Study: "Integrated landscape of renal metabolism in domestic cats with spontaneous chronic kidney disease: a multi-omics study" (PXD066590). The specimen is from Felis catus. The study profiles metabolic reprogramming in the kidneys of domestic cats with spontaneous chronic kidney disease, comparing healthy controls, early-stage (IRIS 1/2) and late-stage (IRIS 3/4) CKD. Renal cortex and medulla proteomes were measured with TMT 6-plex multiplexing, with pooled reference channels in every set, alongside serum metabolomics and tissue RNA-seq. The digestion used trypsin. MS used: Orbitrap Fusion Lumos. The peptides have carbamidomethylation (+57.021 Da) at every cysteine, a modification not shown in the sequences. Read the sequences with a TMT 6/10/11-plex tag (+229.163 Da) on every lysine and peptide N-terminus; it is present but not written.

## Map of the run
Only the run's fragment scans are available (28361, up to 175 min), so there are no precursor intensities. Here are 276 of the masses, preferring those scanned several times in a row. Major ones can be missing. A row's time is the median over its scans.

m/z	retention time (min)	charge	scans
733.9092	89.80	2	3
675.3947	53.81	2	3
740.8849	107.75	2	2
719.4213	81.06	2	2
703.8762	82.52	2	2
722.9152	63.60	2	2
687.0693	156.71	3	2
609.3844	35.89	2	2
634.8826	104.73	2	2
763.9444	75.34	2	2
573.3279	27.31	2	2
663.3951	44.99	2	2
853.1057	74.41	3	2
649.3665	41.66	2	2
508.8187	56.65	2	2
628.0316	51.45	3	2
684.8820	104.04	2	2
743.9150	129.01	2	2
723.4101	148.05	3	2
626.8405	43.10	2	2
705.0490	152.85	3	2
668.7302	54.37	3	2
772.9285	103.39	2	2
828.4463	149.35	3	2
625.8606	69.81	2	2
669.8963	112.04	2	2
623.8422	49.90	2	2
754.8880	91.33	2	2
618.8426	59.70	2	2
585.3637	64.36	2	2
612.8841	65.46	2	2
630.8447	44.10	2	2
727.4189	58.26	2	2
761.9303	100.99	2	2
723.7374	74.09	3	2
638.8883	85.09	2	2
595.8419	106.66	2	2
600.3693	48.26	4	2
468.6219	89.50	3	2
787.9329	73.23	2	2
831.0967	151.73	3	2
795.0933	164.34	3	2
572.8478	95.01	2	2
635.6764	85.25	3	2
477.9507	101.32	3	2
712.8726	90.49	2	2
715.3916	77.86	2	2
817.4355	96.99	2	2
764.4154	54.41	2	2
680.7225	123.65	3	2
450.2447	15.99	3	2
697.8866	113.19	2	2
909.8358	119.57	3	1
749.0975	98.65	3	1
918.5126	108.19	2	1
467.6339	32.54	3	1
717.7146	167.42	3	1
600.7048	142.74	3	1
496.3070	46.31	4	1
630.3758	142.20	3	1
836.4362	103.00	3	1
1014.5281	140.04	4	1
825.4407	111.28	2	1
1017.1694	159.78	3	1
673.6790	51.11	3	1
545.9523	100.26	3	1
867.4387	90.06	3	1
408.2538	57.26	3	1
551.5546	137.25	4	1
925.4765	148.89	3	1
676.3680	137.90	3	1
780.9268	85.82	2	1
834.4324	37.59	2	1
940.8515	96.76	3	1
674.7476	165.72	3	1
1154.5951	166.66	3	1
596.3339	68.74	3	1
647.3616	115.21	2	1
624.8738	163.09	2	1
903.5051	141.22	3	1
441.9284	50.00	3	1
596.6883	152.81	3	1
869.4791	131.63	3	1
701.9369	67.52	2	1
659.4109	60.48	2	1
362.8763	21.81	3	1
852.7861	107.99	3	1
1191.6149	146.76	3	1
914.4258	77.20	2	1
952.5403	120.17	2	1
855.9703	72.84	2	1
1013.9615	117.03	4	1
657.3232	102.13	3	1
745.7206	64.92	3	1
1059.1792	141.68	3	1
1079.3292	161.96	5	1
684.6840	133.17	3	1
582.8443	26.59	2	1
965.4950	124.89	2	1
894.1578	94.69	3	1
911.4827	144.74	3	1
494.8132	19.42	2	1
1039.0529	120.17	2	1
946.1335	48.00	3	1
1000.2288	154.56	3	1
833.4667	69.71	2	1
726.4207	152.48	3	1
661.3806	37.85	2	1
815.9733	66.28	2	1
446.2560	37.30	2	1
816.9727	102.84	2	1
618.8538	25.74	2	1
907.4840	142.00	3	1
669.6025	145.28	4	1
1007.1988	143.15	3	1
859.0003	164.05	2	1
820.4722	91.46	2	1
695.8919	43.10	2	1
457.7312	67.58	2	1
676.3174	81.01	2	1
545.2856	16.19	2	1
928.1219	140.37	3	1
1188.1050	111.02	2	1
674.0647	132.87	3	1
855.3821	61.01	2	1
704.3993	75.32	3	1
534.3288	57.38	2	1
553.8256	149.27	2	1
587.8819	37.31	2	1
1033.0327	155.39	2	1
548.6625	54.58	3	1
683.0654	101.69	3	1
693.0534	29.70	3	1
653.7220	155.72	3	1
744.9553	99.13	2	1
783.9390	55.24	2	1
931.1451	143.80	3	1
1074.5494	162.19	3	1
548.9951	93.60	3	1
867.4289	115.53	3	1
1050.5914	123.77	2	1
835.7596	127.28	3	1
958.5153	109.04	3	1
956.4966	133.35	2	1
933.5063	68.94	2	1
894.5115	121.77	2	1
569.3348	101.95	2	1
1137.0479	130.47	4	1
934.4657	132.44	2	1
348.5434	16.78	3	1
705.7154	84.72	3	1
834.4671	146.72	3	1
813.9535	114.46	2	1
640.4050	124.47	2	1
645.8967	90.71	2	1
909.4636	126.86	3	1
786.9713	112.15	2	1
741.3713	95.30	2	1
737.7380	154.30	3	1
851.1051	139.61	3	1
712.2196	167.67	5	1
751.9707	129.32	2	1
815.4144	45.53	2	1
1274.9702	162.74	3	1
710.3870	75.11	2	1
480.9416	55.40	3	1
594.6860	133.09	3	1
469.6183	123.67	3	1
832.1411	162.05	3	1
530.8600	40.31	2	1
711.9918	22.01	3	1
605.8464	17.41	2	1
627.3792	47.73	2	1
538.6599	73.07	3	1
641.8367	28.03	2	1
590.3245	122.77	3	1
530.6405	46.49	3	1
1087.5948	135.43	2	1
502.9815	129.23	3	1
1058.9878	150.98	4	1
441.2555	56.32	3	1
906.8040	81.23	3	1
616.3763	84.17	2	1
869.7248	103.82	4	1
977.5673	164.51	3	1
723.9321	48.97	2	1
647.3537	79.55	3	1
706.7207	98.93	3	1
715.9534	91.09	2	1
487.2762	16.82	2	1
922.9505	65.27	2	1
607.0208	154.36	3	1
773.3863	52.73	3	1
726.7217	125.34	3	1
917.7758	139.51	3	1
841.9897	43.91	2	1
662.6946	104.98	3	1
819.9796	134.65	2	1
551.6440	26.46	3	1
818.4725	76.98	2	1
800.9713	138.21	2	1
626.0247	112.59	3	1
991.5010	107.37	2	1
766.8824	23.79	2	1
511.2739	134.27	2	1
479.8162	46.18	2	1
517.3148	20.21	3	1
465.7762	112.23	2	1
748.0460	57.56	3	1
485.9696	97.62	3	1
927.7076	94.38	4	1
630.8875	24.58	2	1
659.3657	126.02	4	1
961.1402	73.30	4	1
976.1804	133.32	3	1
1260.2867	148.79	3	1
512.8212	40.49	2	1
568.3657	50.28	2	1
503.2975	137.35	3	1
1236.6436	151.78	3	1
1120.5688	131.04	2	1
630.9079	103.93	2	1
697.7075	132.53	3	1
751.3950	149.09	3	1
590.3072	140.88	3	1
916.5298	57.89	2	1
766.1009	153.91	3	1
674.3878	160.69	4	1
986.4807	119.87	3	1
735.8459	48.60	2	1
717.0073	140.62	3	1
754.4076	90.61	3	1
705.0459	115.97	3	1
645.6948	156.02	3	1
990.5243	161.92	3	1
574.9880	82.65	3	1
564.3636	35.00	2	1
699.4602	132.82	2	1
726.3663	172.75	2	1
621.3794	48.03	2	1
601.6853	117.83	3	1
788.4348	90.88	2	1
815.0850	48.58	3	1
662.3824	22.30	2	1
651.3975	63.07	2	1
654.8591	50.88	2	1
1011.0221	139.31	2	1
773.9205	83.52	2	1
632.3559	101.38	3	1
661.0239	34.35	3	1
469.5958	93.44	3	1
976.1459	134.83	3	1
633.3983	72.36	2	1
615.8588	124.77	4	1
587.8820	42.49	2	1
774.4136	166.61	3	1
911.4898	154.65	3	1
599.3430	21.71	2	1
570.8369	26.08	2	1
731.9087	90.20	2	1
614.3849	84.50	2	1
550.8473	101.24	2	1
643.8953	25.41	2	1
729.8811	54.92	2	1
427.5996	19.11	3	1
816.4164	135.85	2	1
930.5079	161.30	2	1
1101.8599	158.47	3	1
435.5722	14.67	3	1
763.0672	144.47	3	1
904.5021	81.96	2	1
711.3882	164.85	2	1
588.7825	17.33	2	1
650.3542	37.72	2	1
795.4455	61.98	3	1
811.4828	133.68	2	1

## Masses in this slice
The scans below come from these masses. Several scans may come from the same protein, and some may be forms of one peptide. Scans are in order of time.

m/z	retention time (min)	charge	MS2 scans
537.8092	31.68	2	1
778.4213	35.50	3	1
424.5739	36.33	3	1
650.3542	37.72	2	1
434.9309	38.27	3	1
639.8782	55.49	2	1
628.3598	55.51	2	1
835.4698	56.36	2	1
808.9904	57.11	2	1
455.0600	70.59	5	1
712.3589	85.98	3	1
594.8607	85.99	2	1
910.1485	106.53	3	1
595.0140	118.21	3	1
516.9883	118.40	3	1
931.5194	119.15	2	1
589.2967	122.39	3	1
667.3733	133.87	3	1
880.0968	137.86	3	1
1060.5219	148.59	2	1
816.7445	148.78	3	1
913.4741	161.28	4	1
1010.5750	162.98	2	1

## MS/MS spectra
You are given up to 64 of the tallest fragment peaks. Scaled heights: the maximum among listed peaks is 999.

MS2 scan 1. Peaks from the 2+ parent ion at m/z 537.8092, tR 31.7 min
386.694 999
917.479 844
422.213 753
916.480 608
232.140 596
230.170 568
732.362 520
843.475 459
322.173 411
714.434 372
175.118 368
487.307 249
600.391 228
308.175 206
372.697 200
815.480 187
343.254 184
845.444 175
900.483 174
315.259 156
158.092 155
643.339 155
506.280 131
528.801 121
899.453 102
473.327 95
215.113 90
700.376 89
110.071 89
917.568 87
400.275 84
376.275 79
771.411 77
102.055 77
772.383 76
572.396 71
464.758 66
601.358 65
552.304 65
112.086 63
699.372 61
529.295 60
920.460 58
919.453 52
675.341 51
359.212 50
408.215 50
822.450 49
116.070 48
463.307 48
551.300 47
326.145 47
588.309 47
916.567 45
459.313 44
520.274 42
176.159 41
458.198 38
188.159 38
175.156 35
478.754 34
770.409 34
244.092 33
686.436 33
What each peak is: 175.118: y1, 232.140: y2, 588.309: y5, 675.341: y6, 732.362: y7, 343.254: b1, 400.275: b2, 487.307: b3, 600.391: b4, 714.434: b5, 843.475: b6, 158.092: y1-NH3, 215.113: y2-NH3, 458.198: y4-NH3, 315.259: a1, 459.313: a3, 572.396: a4, 686.436: a5, 815.480: a6, 528.801: precursor-H2O 2+, 529.295: precursor-NH3 2+, 102.055: immonium E, 112.086: immonium R-NH3, 230.170: intact tag
Candidate sequences:
* IGSLNEGR: 99%
Source protein: Short/branched chain specific acyl-CoA dehydrogenase, mitochondrial (ACADSB, A0ABI7X857)

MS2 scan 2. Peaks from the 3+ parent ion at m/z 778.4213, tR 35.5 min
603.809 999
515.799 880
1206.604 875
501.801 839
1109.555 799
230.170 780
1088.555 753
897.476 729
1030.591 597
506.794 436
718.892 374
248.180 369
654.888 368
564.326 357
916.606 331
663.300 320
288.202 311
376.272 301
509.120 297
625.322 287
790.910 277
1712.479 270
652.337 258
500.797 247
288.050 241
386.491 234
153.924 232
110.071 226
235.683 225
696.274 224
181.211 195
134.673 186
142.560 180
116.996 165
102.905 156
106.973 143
What each peak is: 288.202: y2, 897.476: y9, 1109.555: y11, 1206.604: y12, 603.809: y12 2+, 652.337: y13 2+, 1030.591: b6, 515.799: b6 2+, 564.326: b7 2+, 718.892: b10 2+, 506.794: b6-H2O 2+, 230.170: intact tag
Candidate sequences:
* GDKSPSPPPDGSPAAPEIR: 90%
Source protein: Bridging integrator 1 (BIN1, A0ABI7YY02)

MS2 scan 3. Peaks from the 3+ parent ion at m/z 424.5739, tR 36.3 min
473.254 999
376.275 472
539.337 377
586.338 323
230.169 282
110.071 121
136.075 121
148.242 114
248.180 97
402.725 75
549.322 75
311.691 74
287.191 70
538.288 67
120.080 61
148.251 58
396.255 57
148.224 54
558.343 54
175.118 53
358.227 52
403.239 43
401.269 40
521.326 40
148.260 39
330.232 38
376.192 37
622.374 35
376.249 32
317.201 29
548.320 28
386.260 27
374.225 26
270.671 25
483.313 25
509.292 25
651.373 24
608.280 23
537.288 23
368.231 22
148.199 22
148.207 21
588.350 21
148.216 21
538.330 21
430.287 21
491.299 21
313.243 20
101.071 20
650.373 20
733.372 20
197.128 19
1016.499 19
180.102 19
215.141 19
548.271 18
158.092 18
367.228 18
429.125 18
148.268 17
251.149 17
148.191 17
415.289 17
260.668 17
What each peak is: 376.275: y1, 539.337: y2, 287.191: b1, 358.227: b2, 473.254: b3, 586.338: b4, 733.372: b5, 521.326: y2-H2O, 622.374: y3-CH4SO, 330.232: a2, 558.343: a4, 403.239: precursor-CH4SO 3+, 136.075: immonium Y, 230.169: intact tag
Candidate sequences:
* GADIM(+15.99)YK: 99%
Source protein: ADP/ATP translocase (A0ABI7VVB3)

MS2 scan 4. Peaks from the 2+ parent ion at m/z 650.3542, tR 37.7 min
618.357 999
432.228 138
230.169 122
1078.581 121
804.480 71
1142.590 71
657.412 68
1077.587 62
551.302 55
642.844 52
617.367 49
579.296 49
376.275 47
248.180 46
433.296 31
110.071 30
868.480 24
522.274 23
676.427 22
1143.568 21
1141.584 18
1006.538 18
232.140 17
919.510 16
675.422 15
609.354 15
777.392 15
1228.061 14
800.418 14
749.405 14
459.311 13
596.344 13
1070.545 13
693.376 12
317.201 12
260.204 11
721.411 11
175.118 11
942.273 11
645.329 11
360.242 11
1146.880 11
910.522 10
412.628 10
What each peak is: 376.275: y1, 721.411: y4, 868.480: y5, 317.201: b1, 432.228: b2, 579.296: b3, 777.392: b5, 459.311: y2-CH4SO, 657.412: y4-CH4SO, 804.480: y5-CH4SO, 919.510: y6-CH4SO, 551.302: a3, 749.405: a5, 618.357: precursor-CH4SO 2+, 230.169: intact tag
Candidate sequences:
* SDFPTM(+15.99)K: 90%
Source protein: Lactoylglutathione lyase (GLO1, A0ABI7ZTD3)

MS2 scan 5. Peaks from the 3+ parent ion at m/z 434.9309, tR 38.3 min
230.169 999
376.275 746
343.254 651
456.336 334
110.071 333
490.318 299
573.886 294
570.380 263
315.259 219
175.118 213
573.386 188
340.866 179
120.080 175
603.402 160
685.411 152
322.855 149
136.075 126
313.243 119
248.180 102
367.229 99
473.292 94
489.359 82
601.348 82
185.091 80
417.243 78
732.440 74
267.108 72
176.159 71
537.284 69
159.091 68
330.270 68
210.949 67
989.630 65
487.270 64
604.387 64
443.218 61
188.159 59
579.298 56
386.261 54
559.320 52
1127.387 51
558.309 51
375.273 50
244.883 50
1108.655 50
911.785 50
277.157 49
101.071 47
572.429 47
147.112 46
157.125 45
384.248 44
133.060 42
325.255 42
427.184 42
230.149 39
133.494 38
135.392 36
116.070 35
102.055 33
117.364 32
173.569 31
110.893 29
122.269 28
What each peak is: 376.275: y1, 490.318: y2, 343.254: b1, 456.336: b2, 570.380: b3, 685.411: b4, 473.292: y2-NH3, 601.348: y3-NH3, 315.259: a1, 101.071: immonium Q, 230.169: intact tag
Candidate sequences:
* ILNDQNK: 99%
Source protein: Ribosome receptor lysine/proline rich domain-containing protein (KTN1, A0ABI7YLP5)

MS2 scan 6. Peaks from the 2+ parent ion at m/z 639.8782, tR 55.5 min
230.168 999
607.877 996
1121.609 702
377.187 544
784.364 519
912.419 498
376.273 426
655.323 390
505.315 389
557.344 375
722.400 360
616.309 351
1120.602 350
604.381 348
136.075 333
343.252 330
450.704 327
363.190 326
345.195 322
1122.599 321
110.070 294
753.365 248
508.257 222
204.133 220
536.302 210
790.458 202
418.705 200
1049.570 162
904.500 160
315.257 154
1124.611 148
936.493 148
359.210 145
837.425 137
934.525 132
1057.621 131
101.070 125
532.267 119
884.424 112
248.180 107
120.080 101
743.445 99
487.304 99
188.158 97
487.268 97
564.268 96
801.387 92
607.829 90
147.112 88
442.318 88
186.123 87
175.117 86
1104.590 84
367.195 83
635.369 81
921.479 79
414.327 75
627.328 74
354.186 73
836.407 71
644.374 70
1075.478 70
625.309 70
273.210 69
What each peak is: 376.273: y1, 536.302: y2, 635.369: y3, 722.400: y4, 837.425: y5, 936.493: y6, 343.252: b1, 442.318: b2, 557.344: b3, 644.374: b4, 743.445: b5, 315.257: a1, 414.327: a2, 230.168: intact tag
Candidate sequences:
* LVDSVCK: 99%
Source protein: Transmembrane protein 135 (ANO1, A0ABI7Y8D8)

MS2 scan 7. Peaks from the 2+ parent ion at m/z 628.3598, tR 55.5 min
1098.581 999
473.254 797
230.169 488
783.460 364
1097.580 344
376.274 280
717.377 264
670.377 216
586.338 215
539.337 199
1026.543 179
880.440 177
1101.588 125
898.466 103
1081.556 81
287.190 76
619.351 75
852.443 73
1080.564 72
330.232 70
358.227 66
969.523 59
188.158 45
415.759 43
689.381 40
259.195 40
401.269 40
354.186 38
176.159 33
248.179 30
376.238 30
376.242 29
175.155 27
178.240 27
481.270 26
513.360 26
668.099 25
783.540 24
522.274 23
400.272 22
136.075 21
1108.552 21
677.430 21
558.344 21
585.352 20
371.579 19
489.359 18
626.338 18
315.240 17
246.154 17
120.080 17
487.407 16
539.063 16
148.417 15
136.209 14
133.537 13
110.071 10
Relative to scan 3, this peptide measures about 15.99 Da lighter. Recurring here: that scan's b1, b2, b3, b4, y1 and y2. Shifted by that mass: scan 3's b5 to 717.377.
What each peak is: 376.274: y1, 539.337: y2, 670.377: y3, 783.460: y4, 969.523: y6, 287.190: b1, 358.227: b2, 473.254: b3, 586.338: b4, 717.377: b5, 880.440: b6, 259.195: a1, 330.232: a2, 558.344: a4, 689.381: a5, 852.443: a6, 619.351: precursor-H2O 2+, 136.075: immonium Y, 230.169: intact tag
Candidate sequences:
* GADIMYK: 99%
Source protein: ADP/ATP translocase (A0ABI7VVB3)

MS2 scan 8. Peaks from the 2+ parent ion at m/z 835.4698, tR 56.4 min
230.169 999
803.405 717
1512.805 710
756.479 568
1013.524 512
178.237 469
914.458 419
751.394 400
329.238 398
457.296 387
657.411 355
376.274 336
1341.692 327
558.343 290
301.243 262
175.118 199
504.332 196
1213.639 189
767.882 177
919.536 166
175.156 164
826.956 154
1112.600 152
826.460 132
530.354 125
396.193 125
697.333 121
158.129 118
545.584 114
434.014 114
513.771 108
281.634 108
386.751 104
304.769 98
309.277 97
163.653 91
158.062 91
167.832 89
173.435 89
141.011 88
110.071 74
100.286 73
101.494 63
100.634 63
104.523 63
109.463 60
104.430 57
What each peak is: 376.274: y1, 504.332: y3, 751.394: y5, 914.458: y6, 1013.524: y7, 1112.600: y8, 1213.639: y9, 1341.692: y10, 329.238: b1, 457.296: b2, 558.343: b3, 657.411: b4, 756.479: b5, 919.536: b6, 301.243: a1, 826.460: precursor-H2O 2+, 826.956: precursor-NH3 2+, 230.169: intact tag
Candidate sequences:
* VQTVVYSCGAK: 99%
Source protein: Long-chain-fatty-acid--CoA ligase (ACSL5, A0ABI7W132)

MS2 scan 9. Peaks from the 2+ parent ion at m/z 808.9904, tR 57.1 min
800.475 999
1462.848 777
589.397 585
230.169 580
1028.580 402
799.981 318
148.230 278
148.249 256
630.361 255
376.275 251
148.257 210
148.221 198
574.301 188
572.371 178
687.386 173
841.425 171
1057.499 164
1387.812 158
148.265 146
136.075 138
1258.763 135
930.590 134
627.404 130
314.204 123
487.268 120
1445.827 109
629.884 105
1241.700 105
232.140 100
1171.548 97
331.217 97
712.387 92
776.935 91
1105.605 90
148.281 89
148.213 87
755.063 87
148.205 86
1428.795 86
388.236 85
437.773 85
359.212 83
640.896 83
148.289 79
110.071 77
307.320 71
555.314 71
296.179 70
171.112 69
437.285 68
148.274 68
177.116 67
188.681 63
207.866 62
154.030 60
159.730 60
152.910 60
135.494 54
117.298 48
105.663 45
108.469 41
What each peak is: 376.275: y1, 589.397: y3, 930.590: y6, 1258.763: y10, 629.884: y10 2+, 359.212: b1, 487.268: b3, 574.301: b4, 687.386: b5, 800.475: b6, 1028.580: b8, 1241.700: b10, 572.371: y3-NH3, 331.217: a1, 388.236: a2, 799.981: precursor-H2O 2+, 314.204: SIL internal, 230.169: intact tag
Candidate sequences:
* EGASILLDGRK: 99%
Source protein: methylmalonate-semialdehyde dehydrogenase (CoA acylating) (ALDH6A1, A0ABI8AAA9)

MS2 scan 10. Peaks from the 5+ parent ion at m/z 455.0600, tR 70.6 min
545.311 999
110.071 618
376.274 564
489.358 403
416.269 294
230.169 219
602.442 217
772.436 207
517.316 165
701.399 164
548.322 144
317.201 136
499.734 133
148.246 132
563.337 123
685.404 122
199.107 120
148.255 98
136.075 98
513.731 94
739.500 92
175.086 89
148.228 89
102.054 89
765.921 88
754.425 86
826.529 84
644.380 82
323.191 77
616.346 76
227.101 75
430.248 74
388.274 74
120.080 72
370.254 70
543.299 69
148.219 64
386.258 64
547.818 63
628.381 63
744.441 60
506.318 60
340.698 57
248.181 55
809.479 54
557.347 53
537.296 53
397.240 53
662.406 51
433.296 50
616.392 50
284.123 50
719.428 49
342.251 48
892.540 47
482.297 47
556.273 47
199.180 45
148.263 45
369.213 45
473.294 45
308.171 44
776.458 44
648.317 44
What each peak is: 376.274: y1, 489.358: y2, 602.442: y3, 739.500: y4, 370.254: y4 2+, 826.529: y5, 482.297: y6 2+, 547.818: y7 2+, 616.346: y8 2+, 701.399: y10 2+, 765.921: y11 2+, 543.299: y12 3+, 317.201: b1, 416.269: b2, 545.311: b3, 644.380: b4, 473.294: y6-H2O 2+, 388.274: a2, 517.316: a3, 616.392: a4, 199.107: PE-CO internal, 227.101: PE internal, 284.123: PEG internal, 308.171: GLH internal, 102.054: immonium E, 110.071: immonium H, 230.169: intact tag
Candidate sequences:
* SVEVPEGLHMHSHLLK: 99%
Source protein: 2-oxoadipate dehydrogenase complex component E1 (DHTKD1, A0ABI7Y358)

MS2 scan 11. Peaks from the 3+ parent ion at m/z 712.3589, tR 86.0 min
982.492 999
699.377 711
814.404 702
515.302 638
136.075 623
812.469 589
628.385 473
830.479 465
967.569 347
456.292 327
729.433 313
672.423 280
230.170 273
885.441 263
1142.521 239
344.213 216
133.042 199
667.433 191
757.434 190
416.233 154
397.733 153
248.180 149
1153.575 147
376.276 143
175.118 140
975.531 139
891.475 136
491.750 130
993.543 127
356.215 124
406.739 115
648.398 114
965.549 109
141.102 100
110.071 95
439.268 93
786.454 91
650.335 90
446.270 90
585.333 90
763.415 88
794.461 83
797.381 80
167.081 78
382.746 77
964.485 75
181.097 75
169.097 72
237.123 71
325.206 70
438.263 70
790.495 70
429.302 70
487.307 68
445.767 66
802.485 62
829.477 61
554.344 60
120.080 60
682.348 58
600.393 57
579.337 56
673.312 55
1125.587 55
What each peak is: 175.118: y1, 456.292: y4, 585.333: y5, 699.377: y6, 814.404: y7, 885.441: y8, 982.492: y9, 491.750: y9 2+, 1142.521: y10, 416.233: b2, 515.302: b3, 628.385: b4, 729.433: b5, 830.479: b6, 993.543: b7, 1153.575: b8, 439.268: y4-NH3, 682.348: y6-NH3, 797.381: y7-NH3, 964.485: y9-H2O, 812.469: b6-H2O, 975.531: b7-H2O, 487.307: a3, 600.393: a4, 802.485: a6, 965.549: a7, 1125.587: a8, 141.102: PA-CO internal, 169.097: PA internal, 133.042: immonium C(cam), 136.075: immonium Y, 230.170: intact tag
Candidate sequences:
* GEVITTYCPAN(+0.98)NEPIAR: 90%
Source protein: aldehyde dehydrogenase (NAD(+)) (ALDH7A1, A0ABI7ZXA3)

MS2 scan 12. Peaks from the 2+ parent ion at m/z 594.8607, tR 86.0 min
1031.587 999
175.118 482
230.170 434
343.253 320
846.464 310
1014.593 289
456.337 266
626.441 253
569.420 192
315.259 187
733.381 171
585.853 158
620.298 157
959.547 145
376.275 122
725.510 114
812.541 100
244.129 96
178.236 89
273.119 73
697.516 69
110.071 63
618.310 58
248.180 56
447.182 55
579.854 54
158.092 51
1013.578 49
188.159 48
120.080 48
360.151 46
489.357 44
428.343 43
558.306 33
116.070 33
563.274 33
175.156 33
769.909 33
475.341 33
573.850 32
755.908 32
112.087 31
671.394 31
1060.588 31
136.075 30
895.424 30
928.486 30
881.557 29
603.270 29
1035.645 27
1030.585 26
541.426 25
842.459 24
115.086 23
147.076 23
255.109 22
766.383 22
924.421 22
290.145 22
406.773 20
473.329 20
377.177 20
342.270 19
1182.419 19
What each peak is: 175.118: y1, 290.145: y2, 377.177: y3, 563.274: y5, 620.298: y6, 733.381: y7, 846.464: y8, 343.253: b1, 456.337: b2, 569.420: b3, 626.441: b4, 725.510: b5, 812.541: b6, 1014.593: b8, 158.092: y1-NH3, 273.119: y2-NH3, 360.151: y3-NH3, 447.182: y4-NH3, 603.270: y6-NH3, 881.557: b7-H2O, 315.259: a1, 428.343: a2, 541.426: a3, 697.516: a5, 585.853: precursor-H2O 2+, 244.129: GVS internal, 112.087: immonium R-NH3, 230.170: intact tag
Candidate sequences:
* LLIGVSSDR: 99%
Source protein: ATP synthase subunit gamma (ATP5F1C, A0ABI7YGW2)

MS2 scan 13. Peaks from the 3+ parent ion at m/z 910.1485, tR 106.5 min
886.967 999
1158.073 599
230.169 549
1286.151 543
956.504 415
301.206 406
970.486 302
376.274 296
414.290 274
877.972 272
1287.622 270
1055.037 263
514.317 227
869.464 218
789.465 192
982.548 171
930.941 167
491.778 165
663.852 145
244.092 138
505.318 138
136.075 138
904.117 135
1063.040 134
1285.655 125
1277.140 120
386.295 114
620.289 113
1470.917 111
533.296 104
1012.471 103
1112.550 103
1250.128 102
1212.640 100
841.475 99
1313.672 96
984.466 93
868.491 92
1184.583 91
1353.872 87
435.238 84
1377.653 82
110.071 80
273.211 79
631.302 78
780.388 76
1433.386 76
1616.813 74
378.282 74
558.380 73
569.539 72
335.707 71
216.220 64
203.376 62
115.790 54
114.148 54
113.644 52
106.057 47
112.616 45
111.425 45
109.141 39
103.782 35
What each peak is: 376.274: y1, 505.318: y2, 789.465: y5, 886.967: y13 2+, 1158.073: y18 2+, 301.206: b1, 414.290: b2, 841.475: b6, 956.504: b7, 663.852: b10 2+, 970.486: b15 2+, 273.211: a1, 386.295: a2, 230.169: intact tag
Candidate sequences:
* ALPCAVDVRDEQQIN(+0.98)NAVEK: 35%
Source protein: Hydroxysteroid dehydrogenase-like protein 2 (HSDL2, A0ABI7WY11), if the peptide is right

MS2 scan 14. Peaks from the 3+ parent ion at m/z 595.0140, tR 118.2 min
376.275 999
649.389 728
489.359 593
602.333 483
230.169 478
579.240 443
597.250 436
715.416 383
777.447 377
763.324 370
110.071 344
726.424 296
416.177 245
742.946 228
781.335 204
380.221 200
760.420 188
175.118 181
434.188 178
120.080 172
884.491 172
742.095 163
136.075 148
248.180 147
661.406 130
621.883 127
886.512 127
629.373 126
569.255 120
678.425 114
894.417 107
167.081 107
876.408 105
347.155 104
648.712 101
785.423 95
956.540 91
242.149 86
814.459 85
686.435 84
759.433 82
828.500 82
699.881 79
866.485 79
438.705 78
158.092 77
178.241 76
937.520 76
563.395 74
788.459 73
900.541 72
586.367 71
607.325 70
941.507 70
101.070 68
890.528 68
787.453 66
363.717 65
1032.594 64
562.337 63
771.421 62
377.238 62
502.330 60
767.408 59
What each peak is: 175.118: y1, 629.373: y6, 726.424: y7, 363.717: y7 2+, 884.491: y9, 602.333: b4, 715.416: b5, 828.500: b6, 158.092: y1-NH3, 866.485: y9-H2O, 937.520: y10-H2O, 101.070: immonium Q, 230.169: intact tag
Candidate sequences:
* TAAEILAGTPAAAQLR: 99%
Source protein: Band 7 domain-containing protein (NPHS2, A0ABI7WGR5)

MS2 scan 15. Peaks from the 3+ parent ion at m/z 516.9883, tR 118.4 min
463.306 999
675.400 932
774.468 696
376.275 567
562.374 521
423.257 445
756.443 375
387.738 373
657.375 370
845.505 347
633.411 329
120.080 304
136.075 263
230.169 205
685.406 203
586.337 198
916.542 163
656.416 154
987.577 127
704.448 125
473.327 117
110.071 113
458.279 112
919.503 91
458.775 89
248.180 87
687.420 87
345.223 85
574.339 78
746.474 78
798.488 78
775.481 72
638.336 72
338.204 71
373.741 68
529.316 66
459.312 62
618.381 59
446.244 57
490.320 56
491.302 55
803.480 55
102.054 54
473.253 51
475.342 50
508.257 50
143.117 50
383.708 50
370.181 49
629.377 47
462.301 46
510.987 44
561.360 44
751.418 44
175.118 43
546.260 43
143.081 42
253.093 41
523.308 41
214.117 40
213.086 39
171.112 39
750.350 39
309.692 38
What each peak is: 376.275: y1, 463.306: y2, 562.374: y3, 633.411: y4, 704.448: y5, 775.481: y6, 490.320: b2, 561.360: b3, 618.381: b4, 675.400: b5, 774.468: b6, 845.505: b7, 916.542: b8, 987.577: b9, 687.420: y5-NH3, 746.474: a6, 510.987: precursor-H2O 3+, 143.081: AA internal, 143.117: VA-CO internal, 171.112: VA internal, 214.117: GGV internal, 120.080: immonium F, 230.169: intact tag
Candidate sequences:
* FLAGGVAAAVSK: 99%
Source protein: a variant or close relative of ADP/ATP translocase (A0ABI7VVB3)

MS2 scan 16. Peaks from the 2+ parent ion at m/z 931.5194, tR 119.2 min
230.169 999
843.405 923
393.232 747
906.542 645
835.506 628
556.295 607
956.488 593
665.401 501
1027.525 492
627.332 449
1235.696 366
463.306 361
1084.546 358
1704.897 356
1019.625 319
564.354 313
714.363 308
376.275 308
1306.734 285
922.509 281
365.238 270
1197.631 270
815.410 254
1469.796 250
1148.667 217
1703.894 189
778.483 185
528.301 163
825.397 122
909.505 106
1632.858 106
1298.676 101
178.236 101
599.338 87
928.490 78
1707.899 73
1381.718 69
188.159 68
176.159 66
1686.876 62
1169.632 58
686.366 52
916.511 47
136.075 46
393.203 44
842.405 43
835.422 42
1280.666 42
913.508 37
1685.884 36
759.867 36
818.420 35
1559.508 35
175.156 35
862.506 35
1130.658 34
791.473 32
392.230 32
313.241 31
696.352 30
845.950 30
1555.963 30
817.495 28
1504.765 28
What each peak is: 376.275: y1, 463.306: y2, 564.354: y3, 665.401: y4, 778.483: y5, 835.506: y6, 906.542: y7, 1019.625: y8, 1148.667: y9, 1235.696: y10, 1306.734: y11, 1469.796: y12, 393.232: b1, 556.295: b2, 627.332: b3, 714.363: b4, 843.405: b5, 956.488: b6, 1027.525: b7, 1084.546: b8, 1197.631: b9, 1298.676: b10, 817.495: y6-H2O, 1130.658: y9-H2O, 696.352: b4-H2O, 825.397: b5-H2O, 1280.666: b10-H2O, 1381.718: b11-H2O, 365.238: a1, 528.301: a2, 599.338: a3, 686.366: a4, 815.410: a5, 928.490: a6, 1169.632: a9, 922.509: precursor-H2O 2+, 136.075: immonium Y, 230.169: intact tag
Candidate sequences:
* YYASEIAGLTTSK: 99%
Source protein: Short/branched chain specific acyl-CoA dehydrogenase, mitochondrial (ACADSB, A0ABI7X857)

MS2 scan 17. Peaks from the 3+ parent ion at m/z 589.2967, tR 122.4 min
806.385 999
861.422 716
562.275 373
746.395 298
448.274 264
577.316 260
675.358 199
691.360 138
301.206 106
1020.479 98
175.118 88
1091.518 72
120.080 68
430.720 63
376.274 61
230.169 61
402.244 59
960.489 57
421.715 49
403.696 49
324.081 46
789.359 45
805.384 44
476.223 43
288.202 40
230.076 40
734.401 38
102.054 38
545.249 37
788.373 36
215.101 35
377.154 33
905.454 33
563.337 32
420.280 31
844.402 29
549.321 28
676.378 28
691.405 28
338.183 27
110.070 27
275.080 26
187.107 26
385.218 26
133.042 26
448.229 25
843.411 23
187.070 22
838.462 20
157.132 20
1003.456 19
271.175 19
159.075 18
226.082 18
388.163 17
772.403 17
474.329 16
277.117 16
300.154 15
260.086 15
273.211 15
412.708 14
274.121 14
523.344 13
What each peak is: 175.118: y1, 288.202: y2, 402.244: y3, 562.275: y4, 675.358: y5, 338.183: y5 2+, 746.395: y6, 861.422: y7, 960.489: y8, 301.206: b1, 448.274: b2, 577.316: b3, 691.360: b4, 806.385: b5, 905.454: b6, 1020.479: b7, 1091.518: b8, 271.175: y2-NH3, 385.218: y3-NH3, 545.249: y4-NH3, 843.411: y7-H2O, 844.402: y7-NH3, 788.373: b5-H2O, 789.359: b5-NH3, 1003.456: b7-NH3, 273.211: a1, 420.280: a2, 549.321: a3, 159.075: DA-CO internal, 187.070: DA internal, 187.107: DV-CO internal, 215.101: DV internal, 230.076: ND internal, 274.121: LC internal, 275.080: CN internal, 277.117: FQ(+0.98) internal, 300.154: DAL internal, 388.163: LCN internal, 120.080: immonium F, 133.042: immonium C(cam), 230.169: intact tag
Candidate sequences:
* AFQ(+0.98)NDVDALCNLR: 90%
* AFQN(+0.98)DVDALCNLR: 10%
Localization is not certain.
Source protein: Propionyl-CoA carboxylase beta chain, mitochondrial (PCCB, A0ABI7ZI80)

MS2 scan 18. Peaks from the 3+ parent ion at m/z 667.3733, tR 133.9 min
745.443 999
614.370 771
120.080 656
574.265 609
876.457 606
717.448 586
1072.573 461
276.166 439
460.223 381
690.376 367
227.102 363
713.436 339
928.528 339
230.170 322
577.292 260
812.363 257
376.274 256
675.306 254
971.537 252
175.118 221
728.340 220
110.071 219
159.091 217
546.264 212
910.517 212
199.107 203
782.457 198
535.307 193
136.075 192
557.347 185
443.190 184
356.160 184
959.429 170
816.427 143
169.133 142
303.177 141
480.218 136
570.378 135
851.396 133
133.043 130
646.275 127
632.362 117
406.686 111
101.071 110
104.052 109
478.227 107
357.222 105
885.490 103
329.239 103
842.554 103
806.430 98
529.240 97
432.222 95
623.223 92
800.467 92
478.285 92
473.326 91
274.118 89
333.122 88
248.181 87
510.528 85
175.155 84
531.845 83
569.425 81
What each peak is: 175.118: y1, 276.166: y2, 478.227: y4, 577.292: y5, 690.376: y6, 876.457: y7, 1072.573: y9, 329.239: b1, 557.347: b3, 614.370: b4, 713.436: b5, 800.467: b6, 928.528: b7, 782.457: b6-H2O, 910.517: b7-H2O, 101.071: immonium Q, 159.091: immonium W, 230.170: intact tag
Candidate sequences:
* VVEGVSQPVWLVSDTR: 99%
Source protein: Phosphomevalonate kinase (PMVK, A0ABI7YYI8)

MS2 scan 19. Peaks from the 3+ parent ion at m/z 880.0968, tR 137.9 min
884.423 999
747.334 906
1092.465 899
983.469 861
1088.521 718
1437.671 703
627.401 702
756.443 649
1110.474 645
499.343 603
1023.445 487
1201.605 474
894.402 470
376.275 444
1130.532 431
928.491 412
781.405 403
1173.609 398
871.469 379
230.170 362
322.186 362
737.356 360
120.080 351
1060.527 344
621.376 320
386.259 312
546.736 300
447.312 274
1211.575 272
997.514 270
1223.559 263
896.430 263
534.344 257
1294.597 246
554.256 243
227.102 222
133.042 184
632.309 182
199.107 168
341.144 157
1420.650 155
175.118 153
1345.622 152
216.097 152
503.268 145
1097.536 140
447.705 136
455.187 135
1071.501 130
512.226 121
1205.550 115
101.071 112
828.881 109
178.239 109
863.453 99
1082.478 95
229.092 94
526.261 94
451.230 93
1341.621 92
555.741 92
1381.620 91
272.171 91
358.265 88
What each peak is: 175.118: y1, 322.186: y2, 451.230: y3, 737.356: y6, 884.423: y7, 1097.536: y9, 1211.575: y10, 1437.671: y12, 386.259: b2, 499.343: b3, 627.401: b4, 756.443: b5, 871.469: b6, 928.491: b7, 1088.521: b8, 1201.605: b9, 632.309: y5-H2O, 1420.650: y12-NH3, 1071.501: b8-NH3, 358.265: a2, 1060.527: a8, 1173.609: a9, 199.107: PE-CO internal, 216.097: SQ internal, 227.102: PE internal, 229.092: NN internal, 341.144: PEN internal, 455.187: PENN internal, 554.256: PENNV internal, 101.071: immonium Q, 120.080: immonium F, 133.042: immonium C(cam), 230.170: intact tag
Candidate sequences:
* GVLQEN(+0.98)GCLPENNVFSQAEFR: 90%
Source protein: PROP1-like PPR domain-containing protein (LRPPRC, A0ABI7XU63)

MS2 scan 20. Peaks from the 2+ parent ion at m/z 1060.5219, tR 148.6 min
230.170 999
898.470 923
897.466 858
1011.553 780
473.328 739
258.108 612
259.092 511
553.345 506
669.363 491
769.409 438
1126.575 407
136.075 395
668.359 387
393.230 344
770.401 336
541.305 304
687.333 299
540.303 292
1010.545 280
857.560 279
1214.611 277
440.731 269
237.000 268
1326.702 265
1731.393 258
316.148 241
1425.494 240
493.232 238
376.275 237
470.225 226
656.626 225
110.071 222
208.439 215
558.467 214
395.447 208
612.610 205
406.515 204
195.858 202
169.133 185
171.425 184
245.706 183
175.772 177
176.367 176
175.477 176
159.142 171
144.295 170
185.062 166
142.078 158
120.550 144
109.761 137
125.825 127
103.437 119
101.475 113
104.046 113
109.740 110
What each peak is: 393.230: b1, 540.303: b2, 669.363: b3, 770.401: b4, 898.470: b5, 1011.553: b6, 258.108: y2-H2O, 259.092: y2-NH3, 493.232: SLYE internal, 136.075: immonium Y, 230.170: intact tag
Candidate sequences:
* YFQ(+0.98)TQINSLYENIQE: 30%
* YFQTQ(+0.98)INSLYENIQE: 25%
* YFQTQINSLYEN(+0.98)IQE: 15%
* YFQTQIN(+0.98)SLYENIQE: 10%
Localization is not certain.
Source protein: Long-chain-fatty-acid--CoA ligase (ACSL5, A0ABI7W132)

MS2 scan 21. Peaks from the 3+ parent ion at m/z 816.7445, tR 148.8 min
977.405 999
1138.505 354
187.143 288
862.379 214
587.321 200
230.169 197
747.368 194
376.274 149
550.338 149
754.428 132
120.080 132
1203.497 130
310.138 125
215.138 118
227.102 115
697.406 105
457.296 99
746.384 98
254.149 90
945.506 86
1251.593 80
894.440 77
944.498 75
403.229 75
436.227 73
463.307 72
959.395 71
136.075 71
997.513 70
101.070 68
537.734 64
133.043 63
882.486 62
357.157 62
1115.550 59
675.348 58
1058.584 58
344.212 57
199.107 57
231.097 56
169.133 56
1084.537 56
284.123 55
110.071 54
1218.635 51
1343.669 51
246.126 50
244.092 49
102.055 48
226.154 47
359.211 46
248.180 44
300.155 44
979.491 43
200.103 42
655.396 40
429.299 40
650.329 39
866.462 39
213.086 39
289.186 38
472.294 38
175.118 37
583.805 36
What each peak is: 376.274: y1, 463.307: y2, 550.338: y3, 697.406: y4, 754.428: y5, 882.486: y6, 997.513: y7, 1084.537: y8, 747.368: b5, 894.440: b6, 1138.505: b8, 1251.593: b9, 101.070: immonium Q, 102.055: immonium E, 120.080: immonium F, 230.169: intact tag
Candidate sequences:
* VSESDFEDLLSDQGFSSK: 99%
Source protein: Cyclin G associated kinase (GAK, A0ABI7VUM1)

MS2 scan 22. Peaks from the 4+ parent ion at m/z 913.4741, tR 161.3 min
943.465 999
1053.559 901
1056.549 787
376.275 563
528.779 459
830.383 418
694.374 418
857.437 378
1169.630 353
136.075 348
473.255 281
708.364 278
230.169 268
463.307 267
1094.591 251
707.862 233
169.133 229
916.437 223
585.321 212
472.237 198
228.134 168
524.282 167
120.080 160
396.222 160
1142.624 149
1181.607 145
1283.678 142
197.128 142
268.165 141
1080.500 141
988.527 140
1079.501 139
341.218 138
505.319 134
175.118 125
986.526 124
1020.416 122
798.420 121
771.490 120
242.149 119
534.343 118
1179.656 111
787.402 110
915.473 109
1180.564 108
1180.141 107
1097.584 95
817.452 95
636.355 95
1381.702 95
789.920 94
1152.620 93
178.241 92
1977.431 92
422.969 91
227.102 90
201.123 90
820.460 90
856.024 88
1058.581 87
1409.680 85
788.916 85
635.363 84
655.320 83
What each peak is: 376.275: y1, 463.307: y2, 534.343: y3, 694.374: y4, 857.437: y5, 1053.559: y7, 1181.607: y8, 788.916: y12 2+, 473.255: b2, 830.383: b7, 943.465: b8, 1056.549: b9, 1169.630: b10, 1283.678: b11, 915.473: a8, 169.133: PV-CO internal, 197.128: PV internal, 201.123: SL internal, 228.134: IN internal, 242.149: LAG internal, 268.165: PVA internal, 341.218: IIN internal, 396.222: PVAQ internal, 524.282: PVAQQ internal, 136.075: immonium Y, 230.169: intact tag
Candidate sequences:
* QN(+0.98)GGEGGIIINMSSLAGLMPVAQQPVYCASK via the M+1 peak: 90%
Source protein: 15-hydroxyprostaglandin dehydrogenase [NAD(+)] (HIBADH, A0ABI7WT88)

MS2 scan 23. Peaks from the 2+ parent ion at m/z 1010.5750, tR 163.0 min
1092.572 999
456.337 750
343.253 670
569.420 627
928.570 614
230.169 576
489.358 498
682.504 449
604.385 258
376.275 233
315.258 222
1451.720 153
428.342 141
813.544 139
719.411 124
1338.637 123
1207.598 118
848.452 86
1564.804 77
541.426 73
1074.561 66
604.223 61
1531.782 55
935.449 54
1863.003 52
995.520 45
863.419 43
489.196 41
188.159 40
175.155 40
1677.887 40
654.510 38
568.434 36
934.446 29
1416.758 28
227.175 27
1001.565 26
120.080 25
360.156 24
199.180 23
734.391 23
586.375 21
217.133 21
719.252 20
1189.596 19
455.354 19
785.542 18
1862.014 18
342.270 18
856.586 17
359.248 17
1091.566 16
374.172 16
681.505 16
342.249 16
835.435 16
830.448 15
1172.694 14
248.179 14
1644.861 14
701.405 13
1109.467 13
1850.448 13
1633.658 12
What each peak is: 376.275: y1, 489.358: y2, 604.385: y3, 719.411: y4, 848.452: y5, 995.520: y6, 1092.572: y7, 1207.598: y8, 1338.637: y9, 1451.720: y10, 1564.804: y11, 1677.887: y12, 343.253: b1, 456.337: b2, 569.420: b3, 682.504: b4, 813.544: b5, 928.570: b6, 1172.694: b8, 1416.758: b10, 1531.782: b11, 1644.861: b12, 359.248: y1-NH3, 586.375: y3-H2O, 701.405: y4-H2O, 830.448: y5-H2O, 1074.561: y7-H2O, 1189.596: y8-H2O, 315.258: a1, 428.342: a2, 541.426: a3, 654.510: a4, 785.542: a5, 1001.565: precursor-H2O 2+, 199.180: II-CO internal, 227.175: II internal, 360.156: LMD internal, 374.172: PFE internal, 489.196: DPFE internal, 604.223: PFEDD internal, 120.080: immonium F, 230.169: intact tag
Candidate sequences:
* LIILMDPFEDDLK: 99%
Source protein: Long-chain-fatty-acid--CoA ligase (ACSL5, A0ABI7W132)

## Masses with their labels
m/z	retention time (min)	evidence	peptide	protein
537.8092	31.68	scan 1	IGSLNEGR	ACADSB
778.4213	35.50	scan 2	GDKSPSPPPDGSPAAPEIR	BIN1
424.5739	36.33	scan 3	GADIM(+15.99)YK	ADP/ATP translocase (A0ABI7VVB3)
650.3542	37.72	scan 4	SDFPTM(+15.99)K	GLO1
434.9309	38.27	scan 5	ILNDQNK	KTN1
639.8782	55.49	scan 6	LVDSVCK	ANO1
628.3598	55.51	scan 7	GADIMYK	ADP/ATP translocase (A0ABI7VVB3)
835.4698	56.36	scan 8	VQTVVYSCGAK	ACSL5
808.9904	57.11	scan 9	EGASILLDGRK	ALDH6A1
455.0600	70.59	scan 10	SVEVPEGLHMHSHLLK	DHTKD1
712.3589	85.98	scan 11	GEVITTYCPAN(+0.98)NEPIAR	ALDH7A1
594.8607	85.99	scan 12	LLIGVSSDR	ATP5F1C
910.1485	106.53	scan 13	ALPCAVDVRDEQQIN(+0.98)NAVEK (only a guess)	HSDL2, if the peptide is right
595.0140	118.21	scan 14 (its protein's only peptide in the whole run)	TAAEILAGTPAAAQLR	NPHS2 (rests on one peptide)
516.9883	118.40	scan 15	FLAGGVAAAVSK	a variant or close relative of ADP/ATP translocase (A0ABI7VVB3)
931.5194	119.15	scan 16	YYASEIAGLTTSK	ACADSB
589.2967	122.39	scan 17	AFQ(+0.98)NDVDALCNLR (site uncertain)	PCCB
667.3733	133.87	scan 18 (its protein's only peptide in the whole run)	VVEGVSQPVWLVSDTR	PMVK (rests on one peptide)
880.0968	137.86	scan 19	GVLQEN(+0.98)GCLPENNVFSQAEFR	LRPPRC
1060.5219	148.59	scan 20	YFQ(+0.98)TQINSLYENIQE (site uncertain)	ACSL5
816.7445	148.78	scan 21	VSESDFEDLLSDQGFSSK	GAK
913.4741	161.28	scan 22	QN(+0.98)GGEGGIIINMSSLAGLMPVAQQPVYCASK via the M+1 peak	HIBADH
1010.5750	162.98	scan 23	LIILMDPFEDDLK	ACSL5

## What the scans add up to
- Scans 1 and 16: 2 peptides of Short/branched chain specific acyl-CoA dehydrogenase, mitochondrial (ACADSB, A0ABI7X857). These scans cover residues 323-330 and 408-420 of its 468 residues.
- Scans 3, 7 and 15: 2 peptides of ADP/ATP translocase (A0ABI7VVB3) or of its close relatives.
- Scans 8, 20 and 23: 3 peptides of Long-chain-fatty-acid--CoA ligase (ACSL5, A0ABI7W132). These scans cover residues 261-273, 368-378 and 722-736 of its 736 residues.